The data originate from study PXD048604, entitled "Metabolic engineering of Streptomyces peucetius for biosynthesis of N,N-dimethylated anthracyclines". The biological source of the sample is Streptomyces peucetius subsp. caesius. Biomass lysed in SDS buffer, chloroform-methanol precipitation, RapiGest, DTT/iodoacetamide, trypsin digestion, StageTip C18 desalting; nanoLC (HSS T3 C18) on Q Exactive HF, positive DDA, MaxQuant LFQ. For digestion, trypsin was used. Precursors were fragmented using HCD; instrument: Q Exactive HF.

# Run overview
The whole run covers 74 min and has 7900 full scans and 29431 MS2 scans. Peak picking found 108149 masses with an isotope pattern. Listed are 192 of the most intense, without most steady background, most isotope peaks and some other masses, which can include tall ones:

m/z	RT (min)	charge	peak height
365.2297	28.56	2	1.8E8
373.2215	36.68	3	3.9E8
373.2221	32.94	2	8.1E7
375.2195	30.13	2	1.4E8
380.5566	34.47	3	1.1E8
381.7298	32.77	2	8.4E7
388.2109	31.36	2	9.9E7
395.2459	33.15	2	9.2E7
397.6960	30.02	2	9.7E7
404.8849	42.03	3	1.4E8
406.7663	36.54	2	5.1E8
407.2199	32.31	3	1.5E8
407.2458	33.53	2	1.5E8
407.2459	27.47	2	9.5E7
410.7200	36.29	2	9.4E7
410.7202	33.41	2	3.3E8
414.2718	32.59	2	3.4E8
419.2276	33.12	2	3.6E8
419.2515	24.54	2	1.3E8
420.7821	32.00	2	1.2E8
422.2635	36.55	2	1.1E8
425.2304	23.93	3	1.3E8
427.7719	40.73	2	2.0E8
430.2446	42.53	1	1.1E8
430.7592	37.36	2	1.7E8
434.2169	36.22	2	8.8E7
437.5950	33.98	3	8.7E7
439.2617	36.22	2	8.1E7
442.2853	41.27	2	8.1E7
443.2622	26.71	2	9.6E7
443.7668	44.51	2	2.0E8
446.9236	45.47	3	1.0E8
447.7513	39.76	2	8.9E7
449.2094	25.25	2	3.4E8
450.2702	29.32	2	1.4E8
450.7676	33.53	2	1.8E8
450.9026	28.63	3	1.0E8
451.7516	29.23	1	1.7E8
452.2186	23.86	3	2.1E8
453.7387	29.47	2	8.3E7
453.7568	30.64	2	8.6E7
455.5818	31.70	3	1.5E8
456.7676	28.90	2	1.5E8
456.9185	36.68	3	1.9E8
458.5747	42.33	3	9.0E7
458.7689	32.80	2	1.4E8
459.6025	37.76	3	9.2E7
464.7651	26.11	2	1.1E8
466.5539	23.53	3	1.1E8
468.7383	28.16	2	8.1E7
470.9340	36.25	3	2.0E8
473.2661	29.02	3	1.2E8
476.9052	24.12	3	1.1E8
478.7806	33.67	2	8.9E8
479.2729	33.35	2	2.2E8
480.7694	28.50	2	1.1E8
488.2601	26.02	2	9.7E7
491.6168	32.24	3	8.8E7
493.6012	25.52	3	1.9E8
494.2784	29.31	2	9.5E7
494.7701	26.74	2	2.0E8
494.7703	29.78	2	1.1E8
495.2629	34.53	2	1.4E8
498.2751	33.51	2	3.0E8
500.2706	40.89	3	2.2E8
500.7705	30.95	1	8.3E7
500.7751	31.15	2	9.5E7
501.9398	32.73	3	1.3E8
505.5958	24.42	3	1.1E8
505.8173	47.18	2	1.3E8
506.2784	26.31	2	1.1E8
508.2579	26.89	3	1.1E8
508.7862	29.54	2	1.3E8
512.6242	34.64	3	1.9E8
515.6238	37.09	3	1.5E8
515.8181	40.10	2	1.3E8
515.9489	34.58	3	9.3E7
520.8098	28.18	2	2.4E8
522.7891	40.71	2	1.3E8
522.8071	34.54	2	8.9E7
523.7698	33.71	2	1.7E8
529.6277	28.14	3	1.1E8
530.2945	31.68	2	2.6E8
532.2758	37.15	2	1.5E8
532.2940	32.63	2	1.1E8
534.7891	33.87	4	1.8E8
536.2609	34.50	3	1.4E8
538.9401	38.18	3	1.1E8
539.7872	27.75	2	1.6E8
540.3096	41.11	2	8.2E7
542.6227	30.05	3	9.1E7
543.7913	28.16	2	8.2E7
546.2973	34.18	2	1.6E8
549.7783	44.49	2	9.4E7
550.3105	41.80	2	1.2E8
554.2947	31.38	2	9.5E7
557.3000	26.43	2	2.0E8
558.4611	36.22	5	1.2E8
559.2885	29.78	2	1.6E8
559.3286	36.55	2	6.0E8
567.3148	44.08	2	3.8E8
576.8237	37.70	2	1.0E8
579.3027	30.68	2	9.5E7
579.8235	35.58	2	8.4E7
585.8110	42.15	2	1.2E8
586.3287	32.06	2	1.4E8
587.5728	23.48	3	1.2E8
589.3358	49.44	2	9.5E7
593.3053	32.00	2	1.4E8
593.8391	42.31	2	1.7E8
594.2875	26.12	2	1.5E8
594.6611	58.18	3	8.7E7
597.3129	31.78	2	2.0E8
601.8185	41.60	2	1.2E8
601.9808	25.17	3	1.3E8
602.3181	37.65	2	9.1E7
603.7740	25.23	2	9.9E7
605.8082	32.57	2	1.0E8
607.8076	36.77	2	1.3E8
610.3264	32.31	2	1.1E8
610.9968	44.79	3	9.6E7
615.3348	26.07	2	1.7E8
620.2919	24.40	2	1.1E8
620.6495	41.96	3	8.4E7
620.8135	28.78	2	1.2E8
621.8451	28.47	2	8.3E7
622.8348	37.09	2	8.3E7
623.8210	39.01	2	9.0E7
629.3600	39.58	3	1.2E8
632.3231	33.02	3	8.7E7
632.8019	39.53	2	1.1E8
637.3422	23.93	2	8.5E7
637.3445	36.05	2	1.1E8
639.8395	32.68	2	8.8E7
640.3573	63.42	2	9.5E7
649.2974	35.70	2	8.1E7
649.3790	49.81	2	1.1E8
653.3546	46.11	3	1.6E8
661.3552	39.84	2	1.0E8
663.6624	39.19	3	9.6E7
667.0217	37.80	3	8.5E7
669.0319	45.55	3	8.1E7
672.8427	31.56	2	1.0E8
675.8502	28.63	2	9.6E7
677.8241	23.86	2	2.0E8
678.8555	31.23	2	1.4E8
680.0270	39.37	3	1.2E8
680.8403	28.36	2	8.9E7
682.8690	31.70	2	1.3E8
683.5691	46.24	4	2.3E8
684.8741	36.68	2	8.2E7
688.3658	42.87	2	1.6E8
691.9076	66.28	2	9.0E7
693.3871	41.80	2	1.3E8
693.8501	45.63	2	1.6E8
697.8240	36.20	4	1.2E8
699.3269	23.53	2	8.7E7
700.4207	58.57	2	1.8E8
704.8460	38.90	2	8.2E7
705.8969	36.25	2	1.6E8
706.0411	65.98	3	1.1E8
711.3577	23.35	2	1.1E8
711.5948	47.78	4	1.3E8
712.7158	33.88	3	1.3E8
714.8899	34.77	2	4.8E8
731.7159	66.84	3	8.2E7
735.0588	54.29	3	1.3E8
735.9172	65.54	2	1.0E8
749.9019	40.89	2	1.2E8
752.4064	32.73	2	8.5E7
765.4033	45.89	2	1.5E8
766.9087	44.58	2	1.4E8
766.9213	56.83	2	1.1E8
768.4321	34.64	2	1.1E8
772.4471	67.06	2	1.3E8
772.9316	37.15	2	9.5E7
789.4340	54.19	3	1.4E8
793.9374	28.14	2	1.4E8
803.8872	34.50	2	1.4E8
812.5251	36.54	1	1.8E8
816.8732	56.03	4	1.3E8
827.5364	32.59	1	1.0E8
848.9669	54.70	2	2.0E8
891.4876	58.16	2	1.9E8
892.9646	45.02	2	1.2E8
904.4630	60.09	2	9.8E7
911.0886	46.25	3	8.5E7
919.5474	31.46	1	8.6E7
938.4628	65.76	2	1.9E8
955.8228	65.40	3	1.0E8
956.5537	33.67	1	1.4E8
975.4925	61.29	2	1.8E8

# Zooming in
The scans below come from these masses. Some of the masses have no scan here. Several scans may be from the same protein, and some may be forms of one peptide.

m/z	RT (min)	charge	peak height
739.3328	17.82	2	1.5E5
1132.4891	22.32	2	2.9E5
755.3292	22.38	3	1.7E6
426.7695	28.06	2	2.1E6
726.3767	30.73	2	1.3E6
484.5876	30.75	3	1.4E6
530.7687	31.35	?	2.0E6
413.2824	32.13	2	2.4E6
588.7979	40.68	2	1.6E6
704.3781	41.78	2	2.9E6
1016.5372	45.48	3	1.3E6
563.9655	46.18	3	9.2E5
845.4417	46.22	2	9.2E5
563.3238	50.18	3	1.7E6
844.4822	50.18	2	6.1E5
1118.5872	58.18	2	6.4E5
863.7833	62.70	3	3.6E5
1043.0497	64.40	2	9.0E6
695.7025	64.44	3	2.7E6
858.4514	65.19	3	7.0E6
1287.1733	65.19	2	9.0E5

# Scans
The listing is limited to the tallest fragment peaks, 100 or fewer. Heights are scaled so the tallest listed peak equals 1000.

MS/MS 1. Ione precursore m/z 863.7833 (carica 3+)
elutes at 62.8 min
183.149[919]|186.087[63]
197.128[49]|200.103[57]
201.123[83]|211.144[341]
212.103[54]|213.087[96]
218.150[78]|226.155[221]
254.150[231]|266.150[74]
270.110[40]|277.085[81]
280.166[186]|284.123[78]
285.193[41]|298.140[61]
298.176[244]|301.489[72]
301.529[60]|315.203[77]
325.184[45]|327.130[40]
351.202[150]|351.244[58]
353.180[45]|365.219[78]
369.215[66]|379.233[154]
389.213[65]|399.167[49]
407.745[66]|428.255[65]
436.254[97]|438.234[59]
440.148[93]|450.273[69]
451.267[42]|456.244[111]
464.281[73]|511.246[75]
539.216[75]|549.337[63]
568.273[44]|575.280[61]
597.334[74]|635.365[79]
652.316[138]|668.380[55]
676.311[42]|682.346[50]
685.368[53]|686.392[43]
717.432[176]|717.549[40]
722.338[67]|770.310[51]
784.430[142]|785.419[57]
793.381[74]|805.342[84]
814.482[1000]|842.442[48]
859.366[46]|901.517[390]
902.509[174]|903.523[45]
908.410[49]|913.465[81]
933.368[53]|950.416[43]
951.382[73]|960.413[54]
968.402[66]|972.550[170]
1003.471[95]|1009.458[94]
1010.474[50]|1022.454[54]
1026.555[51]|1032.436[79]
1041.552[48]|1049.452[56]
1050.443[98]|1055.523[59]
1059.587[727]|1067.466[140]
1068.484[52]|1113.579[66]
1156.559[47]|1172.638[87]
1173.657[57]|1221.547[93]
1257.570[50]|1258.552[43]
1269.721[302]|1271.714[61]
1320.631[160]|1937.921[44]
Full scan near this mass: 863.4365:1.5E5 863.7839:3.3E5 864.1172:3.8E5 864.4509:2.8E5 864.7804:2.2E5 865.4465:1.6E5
Identified fragments: 186.087 b2 | 201.123 y2-NH3 | 218.150 y2 | 254.150 int(VPG) | 266.150 int(PPA) | 280.166 int(PIS-H2O) | 298.176 int(PIS) | 351.202 int(PGVP) | 353.180 int(ASPP) | 365.219 y3 | 369.215 int(PISA) | 379.233 int(PPAI) | 407.745 y8++ | 436.254 y4 | 440.148 int(M(+15.99)EY) | 450.273 int(PPAIA) | 451.267 y9++ | 456.244 int(PISAS) | 511.246 b5-H2O | 539.216 int(M(+15.99)EYV) | 549.337 y5 | 635.365 y13++ | 717.432 y7 | 805.342 b7 | 814.482 y8 | 901.517 y9 | 951.382 b8-NH3 | 968.402 b8 | 972.550 y10 | 1003.471 b9-CH4SO | 1049.452 b9-H2O | 1050.443 b9-NH3 | 1059.587 y11 | 1067.466 b9 | 1221.547 b11 | 1269.721 y13 | 1320.631 b12
Peptide call: ANETIM(+15.99)EYVPGVPISASPPAIAFAK
Certainty: confident

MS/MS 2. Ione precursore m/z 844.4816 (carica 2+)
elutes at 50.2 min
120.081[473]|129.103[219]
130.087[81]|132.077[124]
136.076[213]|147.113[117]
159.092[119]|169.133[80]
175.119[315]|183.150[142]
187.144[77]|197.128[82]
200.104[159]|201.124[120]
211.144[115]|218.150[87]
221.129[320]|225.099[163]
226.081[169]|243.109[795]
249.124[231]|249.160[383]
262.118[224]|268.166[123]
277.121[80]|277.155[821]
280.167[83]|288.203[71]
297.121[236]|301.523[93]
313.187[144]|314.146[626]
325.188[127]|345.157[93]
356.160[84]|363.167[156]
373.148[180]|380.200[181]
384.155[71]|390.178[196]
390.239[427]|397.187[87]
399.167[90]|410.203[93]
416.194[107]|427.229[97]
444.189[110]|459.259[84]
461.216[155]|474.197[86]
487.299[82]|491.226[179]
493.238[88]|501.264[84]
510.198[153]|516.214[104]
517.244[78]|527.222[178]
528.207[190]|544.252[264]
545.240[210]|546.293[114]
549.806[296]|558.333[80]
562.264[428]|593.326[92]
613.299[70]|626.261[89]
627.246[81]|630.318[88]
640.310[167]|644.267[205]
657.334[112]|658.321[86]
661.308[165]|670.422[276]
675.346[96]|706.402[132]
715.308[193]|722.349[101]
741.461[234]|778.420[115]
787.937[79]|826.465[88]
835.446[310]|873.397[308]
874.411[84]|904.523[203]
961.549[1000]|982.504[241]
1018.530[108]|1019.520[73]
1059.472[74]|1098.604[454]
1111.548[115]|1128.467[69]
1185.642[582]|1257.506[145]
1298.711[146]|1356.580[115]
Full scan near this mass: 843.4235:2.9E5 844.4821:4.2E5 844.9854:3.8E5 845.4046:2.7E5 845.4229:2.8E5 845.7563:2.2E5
Identified fragments: 136.076 imm Y | 175.119 y1 | 249.160 a2 | 268.166 int(APV) | 277.155 b2 | 390.239 b3 | 549.806 y10++ | 593.326 y11++ | 670.422 y6 | 706.402 y13++ | 741.461 y7 | 787.937 y14++ | 904.523 y8 | 961.549 y9 | 1018.530 b9 | 1098.604 y10 | 1185.642 y11 | 1298.711 y12
Peptide call: IYLLSHGYAPVVTVR
Certainty: confident

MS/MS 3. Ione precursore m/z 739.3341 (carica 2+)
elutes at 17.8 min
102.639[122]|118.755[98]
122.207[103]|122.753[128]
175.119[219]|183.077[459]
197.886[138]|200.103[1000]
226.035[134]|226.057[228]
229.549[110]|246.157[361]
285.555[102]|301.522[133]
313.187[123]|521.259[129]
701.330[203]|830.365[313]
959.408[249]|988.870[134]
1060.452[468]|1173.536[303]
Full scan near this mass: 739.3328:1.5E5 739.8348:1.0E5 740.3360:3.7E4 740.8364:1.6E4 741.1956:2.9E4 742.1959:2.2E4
Identified fragments: no ion series assigned
Peptide call: not identified

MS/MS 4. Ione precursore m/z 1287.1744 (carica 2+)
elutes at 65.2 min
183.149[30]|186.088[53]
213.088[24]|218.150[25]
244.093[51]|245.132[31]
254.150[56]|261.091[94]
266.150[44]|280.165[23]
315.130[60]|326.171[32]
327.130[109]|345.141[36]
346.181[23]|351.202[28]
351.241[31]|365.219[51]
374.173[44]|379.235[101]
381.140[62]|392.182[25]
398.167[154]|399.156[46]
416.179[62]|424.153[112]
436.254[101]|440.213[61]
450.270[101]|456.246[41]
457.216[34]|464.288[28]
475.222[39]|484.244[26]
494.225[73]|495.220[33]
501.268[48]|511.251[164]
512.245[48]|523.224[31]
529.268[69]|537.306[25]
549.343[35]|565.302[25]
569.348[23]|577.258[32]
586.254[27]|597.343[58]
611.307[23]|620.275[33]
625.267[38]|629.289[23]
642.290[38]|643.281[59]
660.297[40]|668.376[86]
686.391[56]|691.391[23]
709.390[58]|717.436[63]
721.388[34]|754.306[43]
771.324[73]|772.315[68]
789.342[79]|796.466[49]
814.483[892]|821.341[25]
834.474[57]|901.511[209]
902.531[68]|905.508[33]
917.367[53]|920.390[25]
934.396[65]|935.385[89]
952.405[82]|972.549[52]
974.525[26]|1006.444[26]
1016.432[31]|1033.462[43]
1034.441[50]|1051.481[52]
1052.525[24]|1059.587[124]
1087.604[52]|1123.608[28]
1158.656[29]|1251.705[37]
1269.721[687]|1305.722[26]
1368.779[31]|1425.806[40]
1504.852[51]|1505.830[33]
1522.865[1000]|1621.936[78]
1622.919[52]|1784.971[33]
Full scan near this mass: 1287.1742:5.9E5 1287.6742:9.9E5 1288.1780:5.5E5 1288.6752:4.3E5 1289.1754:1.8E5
Compared with scan 1, the neutral mass is about 15.99 Da lighter. The peaks in common include scan 1's y4, y5, y7, y8, y9, y10, y11 and y13. Shifted by that mass: scan 1's b7 to 789.342, b8 to 952.405, b9 to 1051.481.
Identified fragments: 186.088 b2 | 218.150 y2 | 244.093 int(NE) | 245.132 int(IM) | 254.150 int(VPG) | 261.091 int(ME) | 266.150 int(PPA) | 315.130 b3 | 327.130 int(NET-H2O) | 345.141 int(NET) | 346.181 int(TIM) | 351.202 int(PGVP) | 365.219 y3 | 374.173 int(IME) | 379.235 int(PPAI) | 392.182 int(EYV) | 398.167 b4-H2O | 399.156 b4-NH3 | 416.179 b4 | 424.153 int(MEY) | 436.254 y4 | 450.270 int(PPAIA) | 456.246 int(PISAS) | 464.288 int(PGVPI) | 475.222 int(ETIM) | 501.268 a5 | 511.251 b5-H2O | 512.245 b5-NH3 | 523.224 int(MEYV) | 529.268 b5 | 549.343 y5 | 597.343 int(PPAIAF) | 642.290 b6-H2O | 643.281 b6-NH3 | 660.297 b6 | 717.436 y7 | 771.324 b7-H2O | 772.315 b7-NH3 | 789.342 b7 | 814.483 y8 | 901.511 y9 | 934.396 b8-H2O | 935.385 b8-NH3 | 952.405 b8 | 972.549 y10 | 1033.462 b9-H2O | 1034.441 b9-NH3 | 1051.481 b9 | 1059.587 y11 | 1251.705 y13-H2O | 1269.721 y13 | 1368.779 y14 | 1425.806 y15 | 1504.852 y16-H2O | 1505.830 y16-NH3 | 1522.865 y16 | 1621.936 y17 | 1784.971 y18
Peptide call: ANETIMEYVPGVPISASPPAIAFAK
Certainty: confident

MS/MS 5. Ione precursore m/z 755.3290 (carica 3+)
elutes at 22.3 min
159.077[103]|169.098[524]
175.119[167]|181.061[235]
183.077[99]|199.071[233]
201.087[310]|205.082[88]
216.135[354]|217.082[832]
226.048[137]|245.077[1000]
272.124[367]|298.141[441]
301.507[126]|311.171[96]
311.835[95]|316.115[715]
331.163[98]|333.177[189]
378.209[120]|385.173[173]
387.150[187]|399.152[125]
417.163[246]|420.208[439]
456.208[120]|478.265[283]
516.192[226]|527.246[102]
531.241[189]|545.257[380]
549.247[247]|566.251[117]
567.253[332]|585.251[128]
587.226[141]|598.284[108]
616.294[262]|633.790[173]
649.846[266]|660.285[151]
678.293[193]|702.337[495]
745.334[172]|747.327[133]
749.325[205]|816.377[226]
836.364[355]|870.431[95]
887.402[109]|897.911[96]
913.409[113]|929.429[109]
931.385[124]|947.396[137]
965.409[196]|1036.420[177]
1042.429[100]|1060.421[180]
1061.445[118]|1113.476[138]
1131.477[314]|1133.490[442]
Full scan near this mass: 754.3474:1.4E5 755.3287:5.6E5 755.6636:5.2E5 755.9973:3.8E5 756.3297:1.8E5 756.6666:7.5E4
Identified fragments: 159.077 int(SA) | 169.098 int(AP) | 183.077 int(EA-H2O) | 201.087 int(EA) | 205.082 y2 | 216.135 int(KS) | 217.082 a2 | 245.077 b2 | 272.124 int(EAA) | 298.141 int(EAP) | 316.115 b3 | 331.163 int(SKD) | 333.177 y3 | 385.173 int(PAES) | 387.150 b4 | 417.163 int(SEEA) | 420.208 y4 | 456.208 int(PAESA) | 516.192 b5 | 531.241 y5-H2O | 549.247 y5 | 566.251 b11++ | 567.253 y11++ | 585.251 int(PAESAE) | 587.226 b6 | 660.285 y6-H2O | 678.293 y6 | 749.325 y7 | 836.364 y8 | 931.385 b9 | 947.396 y9-H2O | 965.409 y9 | 1042.429 b10-H2O | 1113.476 b11-H2O | 1131.477 b11 | 1133.490 y11
Peptide call: DEAAEAKSEEAPAESAEESKDA
Certainty: confident

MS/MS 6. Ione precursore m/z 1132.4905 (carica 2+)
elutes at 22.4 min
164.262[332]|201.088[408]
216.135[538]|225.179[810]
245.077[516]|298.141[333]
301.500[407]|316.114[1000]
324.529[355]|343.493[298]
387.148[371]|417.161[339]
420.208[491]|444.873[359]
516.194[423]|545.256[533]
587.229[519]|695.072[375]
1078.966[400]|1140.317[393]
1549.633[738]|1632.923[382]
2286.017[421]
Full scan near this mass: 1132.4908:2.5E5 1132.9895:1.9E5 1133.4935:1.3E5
Same neutral mass as scan 5, at another charge and at about the same time. The peaks in common include scan 5's b2, b3, b4, b5, b6 and y4.
Identified fragments: 201.088 int(EA) | 216.135 int(KS) | 245.077 b2 | 298.141 int(EAP) | 316.114 b3 | 387.148 b4 | 417.161 int(SEEA) | 420.208 y4 | 516.194 b5 | 587.229 b6 | 1078.966 b21-H2O++ | 1549.633 y15
Peptide call: DEAAEAKSEEAPAESAEESKDA
Certainty: probable

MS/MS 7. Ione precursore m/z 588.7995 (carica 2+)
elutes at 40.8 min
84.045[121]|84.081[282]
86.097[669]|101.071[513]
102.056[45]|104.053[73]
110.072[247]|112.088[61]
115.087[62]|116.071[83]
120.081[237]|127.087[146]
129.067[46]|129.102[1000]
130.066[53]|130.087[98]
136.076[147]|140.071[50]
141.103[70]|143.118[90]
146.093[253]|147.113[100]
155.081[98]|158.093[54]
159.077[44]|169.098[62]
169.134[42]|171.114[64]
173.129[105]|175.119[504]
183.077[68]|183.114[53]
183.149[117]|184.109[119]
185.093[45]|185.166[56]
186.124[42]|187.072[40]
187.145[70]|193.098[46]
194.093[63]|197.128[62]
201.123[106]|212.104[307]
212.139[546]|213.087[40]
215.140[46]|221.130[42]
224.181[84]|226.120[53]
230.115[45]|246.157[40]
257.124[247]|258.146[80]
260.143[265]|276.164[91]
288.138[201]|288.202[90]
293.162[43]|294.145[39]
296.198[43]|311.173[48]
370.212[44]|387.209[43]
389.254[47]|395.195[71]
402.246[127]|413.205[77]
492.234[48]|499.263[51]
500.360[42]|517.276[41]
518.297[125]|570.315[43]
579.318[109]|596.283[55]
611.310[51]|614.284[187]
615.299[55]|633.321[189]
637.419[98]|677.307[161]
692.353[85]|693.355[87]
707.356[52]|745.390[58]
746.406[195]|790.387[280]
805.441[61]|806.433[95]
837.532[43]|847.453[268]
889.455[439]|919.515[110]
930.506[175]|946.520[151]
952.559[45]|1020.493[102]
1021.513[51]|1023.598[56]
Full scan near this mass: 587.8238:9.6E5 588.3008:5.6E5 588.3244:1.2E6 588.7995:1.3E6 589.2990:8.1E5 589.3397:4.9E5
Identified fragments: 86.097 imm L/I | 104.053 imm M | 112.088 imm R-NH3 | 129.102 a1 | 158.093 y1-NH3 | 175.119 y1 | 260.143 a2 | 288.138 b2 | 288.202 y2 | 387.209 b3 | 402.246 y3 | 499.263 y4-H2O | 517.276 y4 | 677.307 y5 | 790.387 y6 | 889.455 y7 | 1020.493 y8
Peptide call: (+57.02)-VMVIC(+57.02)DNLR
Certainty: likely

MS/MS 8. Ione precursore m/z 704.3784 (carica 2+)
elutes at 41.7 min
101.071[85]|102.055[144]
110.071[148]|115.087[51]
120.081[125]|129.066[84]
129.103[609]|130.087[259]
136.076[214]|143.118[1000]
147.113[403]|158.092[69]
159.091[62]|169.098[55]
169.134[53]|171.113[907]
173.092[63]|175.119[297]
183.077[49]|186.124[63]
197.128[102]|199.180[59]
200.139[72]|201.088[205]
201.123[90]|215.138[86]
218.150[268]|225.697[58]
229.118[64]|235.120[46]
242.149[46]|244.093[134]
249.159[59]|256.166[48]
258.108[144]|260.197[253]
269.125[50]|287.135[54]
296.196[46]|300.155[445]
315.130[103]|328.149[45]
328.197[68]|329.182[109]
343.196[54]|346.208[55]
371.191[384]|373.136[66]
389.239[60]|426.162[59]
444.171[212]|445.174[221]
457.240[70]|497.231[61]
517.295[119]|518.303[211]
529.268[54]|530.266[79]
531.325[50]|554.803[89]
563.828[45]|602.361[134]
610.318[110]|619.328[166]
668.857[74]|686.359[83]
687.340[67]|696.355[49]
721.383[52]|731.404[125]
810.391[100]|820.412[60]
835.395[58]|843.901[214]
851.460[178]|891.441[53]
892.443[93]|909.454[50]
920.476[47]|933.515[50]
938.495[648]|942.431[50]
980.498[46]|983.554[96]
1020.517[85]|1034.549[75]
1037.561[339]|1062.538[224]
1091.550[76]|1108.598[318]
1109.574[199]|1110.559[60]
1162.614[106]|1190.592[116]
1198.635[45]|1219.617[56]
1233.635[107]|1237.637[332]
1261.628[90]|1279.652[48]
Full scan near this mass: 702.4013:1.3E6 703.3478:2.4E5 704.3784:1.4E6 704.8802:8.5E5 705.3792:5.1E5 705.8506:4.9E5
Identified fragments: no ion series assigned
Peptide call: unknown

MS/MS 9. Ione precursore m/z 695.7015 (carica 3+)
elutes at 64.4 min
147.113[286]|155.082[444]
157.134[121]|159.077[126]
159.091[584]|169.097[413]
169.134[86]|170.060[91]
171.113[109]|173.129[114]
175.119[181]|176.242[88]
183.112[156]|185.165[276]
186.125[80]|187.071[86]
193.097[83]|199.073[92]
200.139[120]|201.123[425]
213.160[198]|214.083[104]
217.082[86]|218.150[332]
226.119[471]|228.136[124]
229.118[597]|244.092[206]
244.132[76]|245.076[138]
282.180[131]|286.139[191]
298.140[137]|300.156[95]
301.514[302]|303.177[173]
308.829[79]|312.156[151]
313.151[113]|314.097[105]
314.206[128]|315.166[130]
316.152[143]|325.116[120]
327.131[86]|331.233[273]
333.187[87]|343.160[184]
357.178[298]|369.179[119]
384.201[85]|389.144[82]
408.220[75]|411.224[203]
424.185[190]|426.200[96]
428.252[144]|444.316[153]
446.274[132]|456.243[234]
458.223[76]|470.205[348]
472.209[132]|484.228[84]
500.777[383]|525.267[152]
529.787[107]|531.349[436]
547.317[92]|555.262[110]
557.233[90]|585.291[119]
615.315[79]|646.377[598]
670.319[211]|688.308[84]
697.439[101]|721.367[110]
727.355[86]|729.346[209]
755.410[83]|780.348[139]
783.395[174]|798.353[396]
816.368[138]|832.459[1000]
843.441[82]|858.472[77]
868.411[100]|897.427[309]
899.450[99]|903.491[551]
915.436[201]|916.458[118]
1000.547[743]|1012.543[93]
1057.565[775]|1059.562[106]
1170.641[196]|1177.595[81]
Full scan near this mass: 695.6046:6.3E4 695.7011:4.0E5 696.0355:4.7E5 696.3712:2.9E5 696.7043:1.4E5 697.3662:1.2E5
Identified fragments: 147.113 y1 | 155.082 int(GP) | 159.077 int(DA-CO) | 159.091 imm W | 169.097 int(PA) | 171.113 int(IG) | 185.165 int(VI-CO) | 187.071 int(DA) | 199.073 int(ES-H2O) | 200.139 y2-H2O | 201.123 a2 | 213.160 int(VI) | 217.082 int(ES) | 218.150 y2 | 226.119 int(GPA) | 228.136 int(AGV) | 229.118 b2 | 244.092 int(DAG) | 286.139 int(GVE) | 298.140 int(VES-H2O) | 300.156 b3 | 314.206 y3-NH3 | 316.152 int(VES) | 331.233 y3 | 343.160 int(DAGV) | 357.178 b4 | 389.144 int(WDS) | 408.220 y7-NH3++ | 428.252 a5 | 444.316 y4 | 456.243 b5 | 470.205 int(PAWD) | 500.777 y9++ | 531.349 y5 | 557.233 int(PAWDS) | 585.291 b6 | 646.377 y6 | 670.319 int(PAWDSL) | 729.346 b8 | 798.353 b9-H2O | 816.368 b9 | 832.459 y7 | 897.427 b10-H2O | 903.491 y8 | 915.436 b10 | 1000.547 y9 | 1057.565 y10 | 1170.641 y11
Peptide call: LDAGVESGSVIGPAWDSLLAK
Certainty: confident

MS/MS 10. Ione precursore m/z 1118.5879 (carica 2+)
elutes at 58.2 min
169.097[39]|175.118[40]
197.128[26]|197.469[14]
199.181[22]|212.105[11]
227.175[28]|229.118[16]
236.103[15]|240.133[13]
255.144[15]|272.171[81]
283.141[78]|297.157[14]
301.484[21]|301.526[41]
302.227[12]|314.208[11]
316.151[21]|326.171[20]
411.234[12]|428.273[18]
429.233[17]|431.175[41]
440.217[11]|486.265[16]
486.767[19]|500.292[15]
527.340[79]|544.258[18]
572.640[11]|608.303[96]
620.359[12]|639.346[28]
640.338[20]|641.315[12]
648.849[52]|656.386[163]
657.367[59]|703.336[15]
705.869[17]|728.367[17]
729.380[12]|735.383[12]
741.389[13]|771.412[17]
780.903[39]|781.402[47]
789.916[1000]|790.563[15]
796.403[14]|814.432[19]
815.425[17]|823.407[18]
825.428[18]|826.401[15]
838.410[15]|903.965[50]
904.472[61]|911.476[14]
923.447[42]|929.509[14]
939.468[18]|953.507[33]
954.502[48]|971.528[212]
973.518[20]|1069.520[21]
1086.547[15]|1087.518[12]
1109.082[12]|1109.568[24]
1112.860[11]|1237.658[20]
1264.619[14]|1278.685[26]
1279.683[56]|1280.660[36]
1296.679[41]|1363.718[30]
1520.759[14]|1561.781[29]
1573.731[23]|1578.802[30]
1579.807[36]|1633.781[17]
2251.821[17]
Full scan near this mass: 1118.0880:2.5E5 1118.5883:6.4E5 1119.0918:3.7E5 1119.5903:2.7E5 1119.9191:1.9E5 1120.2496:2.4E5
Identified fragments: no ion series assigned
Peptide call: not identified

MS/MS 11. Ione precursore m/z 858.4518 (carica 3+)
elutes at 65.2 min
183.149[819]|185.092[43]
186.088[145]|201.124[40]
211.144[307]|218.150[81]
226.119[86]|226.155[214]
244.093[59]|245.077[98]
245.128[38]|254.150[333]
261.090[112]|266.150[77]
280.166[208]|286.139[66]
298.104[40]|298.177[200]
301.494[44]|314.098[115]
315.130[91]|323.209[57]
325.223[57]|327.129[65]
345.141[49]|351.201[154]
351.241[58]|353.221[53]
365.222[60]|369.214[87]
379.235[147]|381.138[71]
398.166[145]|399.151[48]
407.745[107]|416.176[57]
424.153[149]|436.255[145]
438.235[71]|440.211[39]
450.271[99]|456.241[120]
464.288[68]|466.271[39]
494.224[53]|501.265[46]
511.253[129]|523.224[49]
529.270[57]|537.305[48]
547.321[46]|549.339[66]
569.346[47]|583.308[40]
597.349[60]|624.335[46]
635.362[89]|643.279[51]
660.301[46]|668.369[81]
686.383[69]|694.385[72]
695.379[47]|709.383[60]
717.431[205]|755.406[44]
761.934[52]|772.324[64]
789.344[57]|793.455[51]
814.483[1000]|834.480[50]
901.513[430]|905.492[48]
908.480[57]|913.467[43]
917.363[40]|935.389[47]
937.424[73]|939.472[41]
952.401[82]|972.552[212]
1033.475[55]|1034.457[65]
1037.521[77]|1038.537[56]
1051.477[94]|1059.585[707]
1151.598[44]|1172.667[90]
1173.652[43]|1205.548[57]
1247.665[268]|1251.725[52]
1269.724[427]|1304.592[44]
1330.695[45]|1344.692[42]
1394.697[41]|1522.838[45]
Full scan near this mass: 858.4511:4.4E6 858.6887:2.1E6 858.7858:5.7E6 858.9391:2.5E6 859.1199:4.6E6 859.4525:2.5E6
Same neutral mass as scan 4, in a different charge state and at about the same time. Shared peaks include that scan's y4, y5, y7, y8, y9, y10, y11 and y13.
Identified fragments: 183.149 int(PI-CO) | 185.092 int(SP) | 186.088 b2 | 201.124 y2-NH3 | 211.144 int(PI) | 218.150 y2 | 244.093 int(NE) | 254.150 int(VPG) | 261.090 int(ME) | 266.150 int(PPA) | 280.166 int(PIS-H2O) | 298.104 b3-NH3 | 298.177 int(PIS) | 315.130 b3 | 327.129 int(NET-H2O) | 345.141 int(NET) | 351.201 int(PGVP) | 353.221 int(VPGV) | 365.222 y3 | 369.214 int(PISA) | 379.235 int(PPAI) | 398.166 b4-H2O | 399.151 b4-NH3 | 407.745 y8++ | 416.176 b4 | 424.153 int(MEY) | 436.255 y4 | 450.271 int(PPAIA) | 464.288 int(PGVPI) | 511.253 b5-H2O | 523.224 int(MEYV) | 549.339 y5 | 635.362 y13++ | 643.279 b6-NH3 | 660.301 b6 | 717.431 y7 | 761.934 y16++ | 772.324 b7-NH3 | 789.344 b7 | 814.483 y8 | 901.513 y9 | 935.389 b8-NH3 | 952.401 b8 | 972.552 y10 | 1033.475 b9-H2O | 1034.457 b9-NH3 | 1051.477 b9 | 1059.585 y11 | 1172.667 y12 | 1205.548 b11 | 1269.724 y13
Peptide call: ANETIMEYVPGVPISASPPAIAFAK
Certainty: confident
Probable second peptide in the scan: AVDESIPQPERDVDKPFLM(+15.99)PIEDVFTITGR (4+), giving 286.139 b3 | 547.321 y5 | 694.385 y6 | 793.455 y7 | 908.480 y8 | 1037.521 y9 | 1247.665 y11 | 1394.697 y12

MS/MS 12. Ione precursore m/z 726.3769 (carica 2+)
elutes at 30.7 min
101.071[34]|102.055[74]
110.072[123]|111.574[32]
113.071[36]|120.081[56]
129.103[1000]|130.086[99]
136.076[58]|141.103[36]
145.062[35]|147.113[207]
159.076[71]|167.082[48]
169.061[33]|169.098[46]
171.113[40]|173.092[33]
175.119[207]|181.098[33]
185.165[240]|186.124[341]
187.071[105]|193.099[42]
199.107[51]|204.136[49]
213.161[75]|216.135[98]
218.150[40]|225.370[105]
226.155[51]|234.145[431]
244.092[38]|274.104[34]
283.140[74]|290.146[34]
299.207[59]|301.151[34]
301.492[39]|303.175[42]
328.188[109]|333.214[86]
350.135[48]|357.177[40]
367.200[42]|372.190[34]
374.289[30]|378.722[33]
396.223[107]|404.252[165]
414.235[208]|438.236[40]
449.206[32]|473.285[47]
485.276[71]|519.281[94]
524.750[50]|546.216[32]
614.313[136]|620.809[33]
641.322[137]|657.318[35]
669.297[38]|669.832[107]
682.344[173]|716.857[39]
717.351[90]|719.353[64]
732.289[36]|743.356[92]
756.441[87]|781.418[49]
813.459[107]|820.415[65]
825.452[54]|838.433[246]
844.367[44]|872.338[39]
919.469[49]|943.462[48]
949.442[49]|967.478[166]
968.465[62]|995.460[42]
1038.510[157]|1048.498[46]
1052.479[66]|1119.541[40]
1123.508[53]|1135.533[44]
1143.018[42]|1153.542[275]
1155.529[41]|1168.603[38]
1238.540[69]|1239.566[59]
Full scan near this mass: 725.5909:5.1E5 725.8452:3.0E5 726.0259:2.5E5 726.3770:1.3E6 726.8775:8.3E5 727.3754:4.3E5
Identified fragments: 102.055 imm E | 129.103 y1-H2O | 130.086 y1-NH3 | 136.076 imm Y | 147.113 y1 | 171.113 b2 | 216.135 y2-H2O | 234.145 y2 | 299.207 b3 | 301.151 int(GKD) | 333.214 y3 | 350.135 int(YDA) | 357.177 int(AEGV) | 372.190 int(GKDA) | 396.223 b4-H2O | 404.252 y4 | 414.235 b4 | 449.206 int(EGVY) | 485.276 b5 | 519.281 y5 | 524.750 b10++ | 614.313 b6 | 641.322 y12++ | 669.832 y13++ | 682.344 y6 | 781.418 y7 | 820.415 y8-H2O | 838.433 y8 | 967.478 y9 | 1038.510 y10 | 1048.498 b10 | 1119.541 b11 | 1135.533 y11-H2O | 1153.542 y11
Peptide call: LGKDAEGVYDAVSK
Certainty: confident

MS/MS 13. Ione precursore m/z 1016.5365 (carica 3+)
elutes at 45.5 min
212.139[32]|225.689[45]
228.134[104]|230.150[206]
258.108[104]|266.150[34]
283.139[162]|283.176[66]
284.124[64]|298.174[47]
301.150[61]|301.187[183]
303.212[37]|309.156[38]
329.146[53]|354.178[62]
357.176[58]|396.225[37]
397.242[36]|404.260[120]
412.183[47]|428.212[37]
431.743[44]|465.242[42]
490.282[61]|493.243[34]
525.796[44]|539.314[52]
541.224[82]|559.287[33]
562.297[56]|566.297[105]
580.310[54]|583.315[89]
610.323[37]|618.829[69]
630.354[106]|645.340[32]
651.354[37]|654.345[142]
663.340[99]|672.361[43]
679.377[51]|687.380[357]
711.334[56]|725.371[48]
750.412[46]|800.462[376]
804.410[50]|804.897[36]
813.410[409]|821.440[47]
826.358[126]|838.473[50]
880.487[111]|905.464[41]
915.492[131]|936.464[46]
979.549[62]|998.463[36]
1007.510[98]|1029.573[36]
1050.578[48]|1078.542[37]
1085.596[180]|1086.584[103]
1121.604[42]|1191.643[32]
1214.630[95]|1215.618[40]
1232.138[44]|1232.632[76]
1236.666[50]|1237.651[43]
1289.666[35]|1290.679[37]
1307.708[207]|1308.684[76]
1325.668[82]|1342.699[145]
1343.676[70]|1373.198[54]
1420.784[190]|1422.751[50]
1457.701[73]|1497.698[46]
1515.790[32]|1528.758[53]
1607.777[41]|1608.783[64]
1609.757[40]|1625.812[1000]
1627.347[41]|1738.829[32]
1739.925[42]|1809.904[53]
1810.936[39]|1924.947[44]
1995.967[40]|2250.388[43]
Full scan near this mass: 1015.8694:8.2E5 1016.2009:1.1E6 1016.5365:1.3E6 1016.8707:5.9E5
Identified fragments: 212.139 b2-H2O | 230.150 b2 | 258.108 int(QE) | 283.139 int(PAN) | 283.176 b3-H2O | 284.124 int(PAD) | 301.187 b3 | 303.212 y2 | 329.146 int(AADA) | 354.178 int(APAN) | 357.176 int(VAAD) | 404.260 y3 | 412.183 int(PADQ) | 428.212 int(QEGL) | 541.224 int(PADQE) | 566.297 b6-NH3 | 583.315 b6 | 630.354 y5 | 663.340 b7-NH3 | 687.380 y6 | 800.462 y7 | 804.410 y15-H2O++ | 804.897 y15-NH3++ | 813.410 y15++ | 905.464 y17++ | 915.492 y8 | 1085.596 y10 | 1214.630 y11 | 1325.668 y26++ | 1342.699 y12 | 1373.198 b28++ | 1422.751 b15 | 1457.701 y13 | 1528.758 y14 | 1607.777 y15-H2O | 1608.783 y15-NH3 | 1625.812 y15 | 1809.904 y17 | 1924.947 y18 | 1995.967 y19
Peptide call: TKAPANPTTVAADAIPADQEGLDIGPETRK
Certainty: probable

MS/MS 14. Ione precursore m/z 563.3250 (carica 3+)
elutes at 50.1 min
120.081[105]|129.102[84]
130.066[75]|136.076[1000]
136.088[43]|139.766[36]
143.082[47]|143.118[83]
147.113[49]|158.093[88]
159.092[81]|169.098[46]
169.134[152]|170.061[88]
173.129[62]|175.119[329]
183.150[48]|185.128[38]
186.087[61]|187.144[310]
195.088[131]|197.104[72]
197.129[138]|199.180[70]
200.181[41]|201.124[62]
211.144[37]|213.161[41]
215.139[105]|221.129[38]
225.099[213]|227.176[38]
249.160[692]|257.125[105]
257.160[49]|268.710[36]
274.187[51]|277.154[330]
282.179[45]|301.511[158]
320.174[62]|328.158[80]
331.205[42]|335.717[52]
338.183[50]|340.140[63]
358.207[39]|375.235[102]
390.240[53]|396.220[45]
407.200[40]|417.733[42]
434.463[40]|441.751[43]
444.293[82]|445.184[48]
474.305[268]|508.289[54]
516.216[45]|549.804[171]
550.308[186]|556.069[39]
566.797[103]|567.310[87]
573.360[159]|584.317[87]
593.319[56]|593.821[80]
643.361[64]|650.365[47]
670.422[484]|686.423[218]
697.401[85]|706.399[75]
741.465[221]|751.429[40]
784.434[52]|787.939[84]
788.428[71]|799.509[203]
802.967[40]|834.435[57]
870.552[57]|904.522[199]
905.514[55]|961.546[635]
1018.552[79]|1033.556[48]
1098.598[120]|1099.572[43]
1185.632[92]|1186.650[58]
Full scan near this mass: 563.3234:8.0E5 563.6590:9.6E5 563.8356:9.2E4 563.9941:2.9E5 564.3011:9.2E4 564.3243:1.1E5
The same neutral mass as scan 2, at another charge and at about the same time. Shared peaks include scan 2's y8, y9, y10, y10++, y11, y11++, y13++ and y14++.
Identified fragments: 136.076 imm Y | 158.093 y1-NH3 | 169.098 int(AP) | 169.134 int(PV-CO) | 173.129 int(LS-CO) | 175.119 y1 | 195.088 int(HG) | 197.104 int(SH-CO) | 197.129 int(PV) | 199.180 int(LL-CO) | 201.124 int(LS) | 225.099 int(SH) | 227.176 int(LL) | 249.160 a2 | 257.160 y2-NH3 | 274.187 y2 | 277.154 b2 | 320.174 int(LSH-H2O) | 335.717 y6++ | 338.183 int(LSH) | 358.207 y3-NH3 | 375.235 y3 | 390.240 b3 | 445.184 int(SHGY) | 474.305 y4 | 549.804 y10++ | 550.308 y10++ 13C | 584.317 y11-H2O++ | 593.319 y11++ | 593.821 y11++ 13C | 670.422 y6 | 697.401 y13-H2O++ | 706.399 y13++ | 741.465 y7 | 784.434 b7 | 787.939 y14++ | 904.522 y8 | 961.546 y9 | 1018.552 b9 | 1098.598 y10 | 1185.632 y11
Peptide call: IYLLSHGYAPVVTVR
Certainty: confident
Probable second peptide in the scan: AANALLELGVR (2+), giving 143.082 b2 | 257.125 b3 | 328.158 b4 | 444.293 y4 | 686.423 y6 | 799.509 y7

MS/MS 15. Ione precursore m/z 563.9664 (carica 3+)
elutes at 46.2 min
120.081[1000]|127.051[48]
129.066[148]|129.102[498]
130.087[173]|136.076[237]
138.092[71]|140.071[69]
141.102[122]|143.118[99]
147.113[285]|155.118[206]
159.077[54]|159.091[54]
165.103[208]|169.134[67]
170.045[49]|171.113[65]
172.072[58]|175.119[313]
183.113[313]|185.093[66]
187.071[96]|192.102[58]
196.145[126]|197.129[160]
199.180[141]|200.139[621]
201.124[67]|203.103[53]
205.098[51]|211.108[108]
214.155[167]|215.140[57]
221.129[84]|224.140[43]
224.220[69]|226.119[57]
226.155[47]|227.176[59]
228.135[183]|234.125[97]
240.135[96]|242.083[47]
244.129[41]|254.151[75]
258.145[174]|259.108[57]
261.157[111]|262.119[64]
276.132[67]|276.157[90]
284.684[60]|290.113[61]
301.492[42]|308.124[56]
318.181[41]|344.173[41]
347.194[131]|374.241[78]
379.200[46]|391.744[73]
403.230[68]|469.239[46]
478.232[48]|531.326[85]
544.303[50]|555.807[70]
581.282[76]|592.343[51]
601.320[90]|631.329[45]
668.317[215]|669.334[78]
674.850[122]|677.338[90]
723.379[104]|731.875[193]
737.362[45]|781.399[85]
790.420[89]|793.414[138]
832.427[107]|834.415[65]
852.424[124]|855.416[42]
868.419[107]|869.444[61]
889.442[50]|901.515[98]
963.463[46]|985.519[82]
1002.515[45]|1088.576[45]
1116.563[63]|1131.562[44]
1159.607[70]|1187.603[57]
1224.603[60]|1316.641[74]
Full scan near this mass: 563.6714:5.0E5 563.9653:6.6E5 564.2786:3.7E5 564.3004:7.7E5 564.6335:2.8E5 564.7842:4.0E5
Identified fragments: 120.081 imm F | 129.102 y1-H2O | 130.087 y1-NH3 | 147.113 y1 | 200.139 a2 | 211.108 b2-NH3 | 228.135 b2 | 258.145 y2-H2O | 276.157 y2 | 347.194 y3 | 478.232 y4 | 544.303 y10++ | 601.320 y11++ | 674.850 y12++ | 731.875 y13++ | 832.427 y8
Peptide call: NLNFNVRPGSLMAEK
Certainty: confident

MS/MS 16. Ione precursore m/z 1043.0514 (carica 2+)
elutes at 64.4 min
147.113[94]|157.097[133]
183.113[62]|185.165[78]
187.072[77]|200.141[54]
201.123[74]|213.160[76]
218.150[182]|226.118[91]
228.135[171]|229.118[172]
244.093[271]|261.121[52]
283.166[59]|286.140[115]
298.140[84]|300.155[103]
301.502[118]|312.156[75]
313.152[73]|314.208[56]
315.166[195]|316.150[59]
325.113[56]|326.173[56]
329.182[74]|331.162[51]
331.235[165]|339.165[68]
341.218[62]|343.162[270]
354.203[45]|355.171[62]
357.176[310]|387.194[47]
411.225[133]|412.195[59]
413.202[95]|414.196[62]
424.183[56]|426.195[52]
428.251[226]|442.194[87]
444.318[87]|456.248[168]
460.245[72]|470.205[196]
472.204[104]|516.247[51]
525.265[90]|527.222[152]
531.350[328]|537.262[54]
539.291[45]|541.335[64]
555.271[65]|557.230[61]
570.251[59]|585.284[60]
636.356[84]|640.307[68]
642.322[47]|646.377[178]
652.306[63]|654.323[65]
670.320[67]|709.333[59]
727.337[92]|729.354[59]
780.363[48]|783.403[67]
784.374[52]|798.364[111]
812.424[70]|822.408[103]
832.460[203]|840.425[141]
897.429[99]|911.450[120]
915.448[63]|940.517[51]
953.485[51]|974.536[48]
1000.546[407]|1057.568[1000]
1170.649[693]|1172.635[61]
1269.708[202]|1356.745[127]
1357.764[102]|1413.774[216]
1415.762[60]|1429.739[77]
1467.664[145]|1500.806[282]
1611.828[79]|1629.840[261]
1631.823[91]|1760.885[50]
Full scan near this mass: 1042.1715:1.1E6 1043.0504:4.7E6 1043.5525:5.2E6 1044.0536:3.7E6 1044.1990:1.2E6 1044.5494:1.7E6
Same neutral mass as scan 9, in a different charge state and at about the same time. The peaks in common include that scan's y3, y4, y5, y6, y7, y9, y10 and y11.
Identified fragments: 147.113 y1 | 157.097 int(GV) | 185.165 int(VI-CO) | 187.072 int(DA) | 200.141 y2-H2O | 201.123 a2 | 213.160 int(VI) | 218.150 y2 | 226.118 int(GPA) | 228.135 int(AGV) | 229.118 b2 | 244.093 int(DAG) | 286.140 int(GVE) | 298.140 int(VES-H2O) | 300.155 b3 | 314.208 y3-NH3 | 316.150 int(VES) | 329.182 a4 | 331.162 int(SGSV) | 331.235 y3 | 339.165 b4-H2O | 343.162 int(DAGV) | 357.176 b4 | 412.195 int(GPAW) | 428.251 a5 | 444.318 y4 | 456.248 b5 | 470.205 int(PAWD) | 531.350 y5 | 585.284 b6 | 646.377 y6 | 670.320 int(PAWDSL) | 798.364 b9-H2O | 832.460 y7 | 897.429 b10-H2O | 915.448 b10 | 1000.546 y9 | 1057.568 y10 | 1170.649 y11 | 1356.745 y13 | 1413.774 y14 | 1500.806 y15 | 1611.828 y16-H2O | 1629.840 y16
Peptide call: LDAGVESGSVIGPAWDSLLAK
Certainty: confident

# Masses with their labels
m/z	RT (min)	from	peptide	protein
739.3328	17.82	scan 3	unassigned	-
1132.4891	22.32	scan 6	DEAAEAKSEEAPAESAEESKDA	-
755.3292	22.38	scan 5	DEAAEAKSEEAPAESAEESKDA	-
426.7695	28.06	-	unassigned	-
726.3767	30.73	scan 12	LGKDAEGVYDAVSK	-
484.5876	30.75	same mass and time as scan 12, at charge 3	LGKDAEGVYDAVSK	-
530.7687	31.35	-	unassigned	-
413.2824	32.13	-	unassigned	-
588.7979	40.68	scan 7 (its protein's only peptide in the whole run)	(+57.02)-VMVIC(+57.02)DNLR (uncertain)	rpmJ, if the peptide is right (rests on one peptide)
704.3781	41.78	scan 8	unassigned	-
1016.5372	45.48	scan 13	TKAPANPTTVAADAIPADQEGLDIGPETRK	-
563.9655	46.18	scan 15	NLNFNVRPGSLMAEK	-
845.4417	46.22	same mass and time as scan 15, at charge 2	NLNFNVRPGSLMAEK	-
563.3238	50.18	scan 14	IYLLSHGYAPVVTVR	-
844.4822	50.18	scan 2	IYLLSHGYAPVVTVR	-
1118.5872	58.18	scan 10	unassigned	-
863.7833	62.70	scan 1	ANETIM(+15.99)EYVPGVPISASPPAIAFAK	-
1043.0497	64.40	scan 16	LDAGVESGSVIGPAWDSLLAK	-
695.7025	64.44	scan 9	LDAGVESGSVIGPAWDSLLAK	-
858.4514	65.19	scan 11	ANETIMEYVPGVPISASPPAIAFAK	-
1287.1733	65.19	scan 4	ANETIMEYVPGVPISASPPAIAFAK	-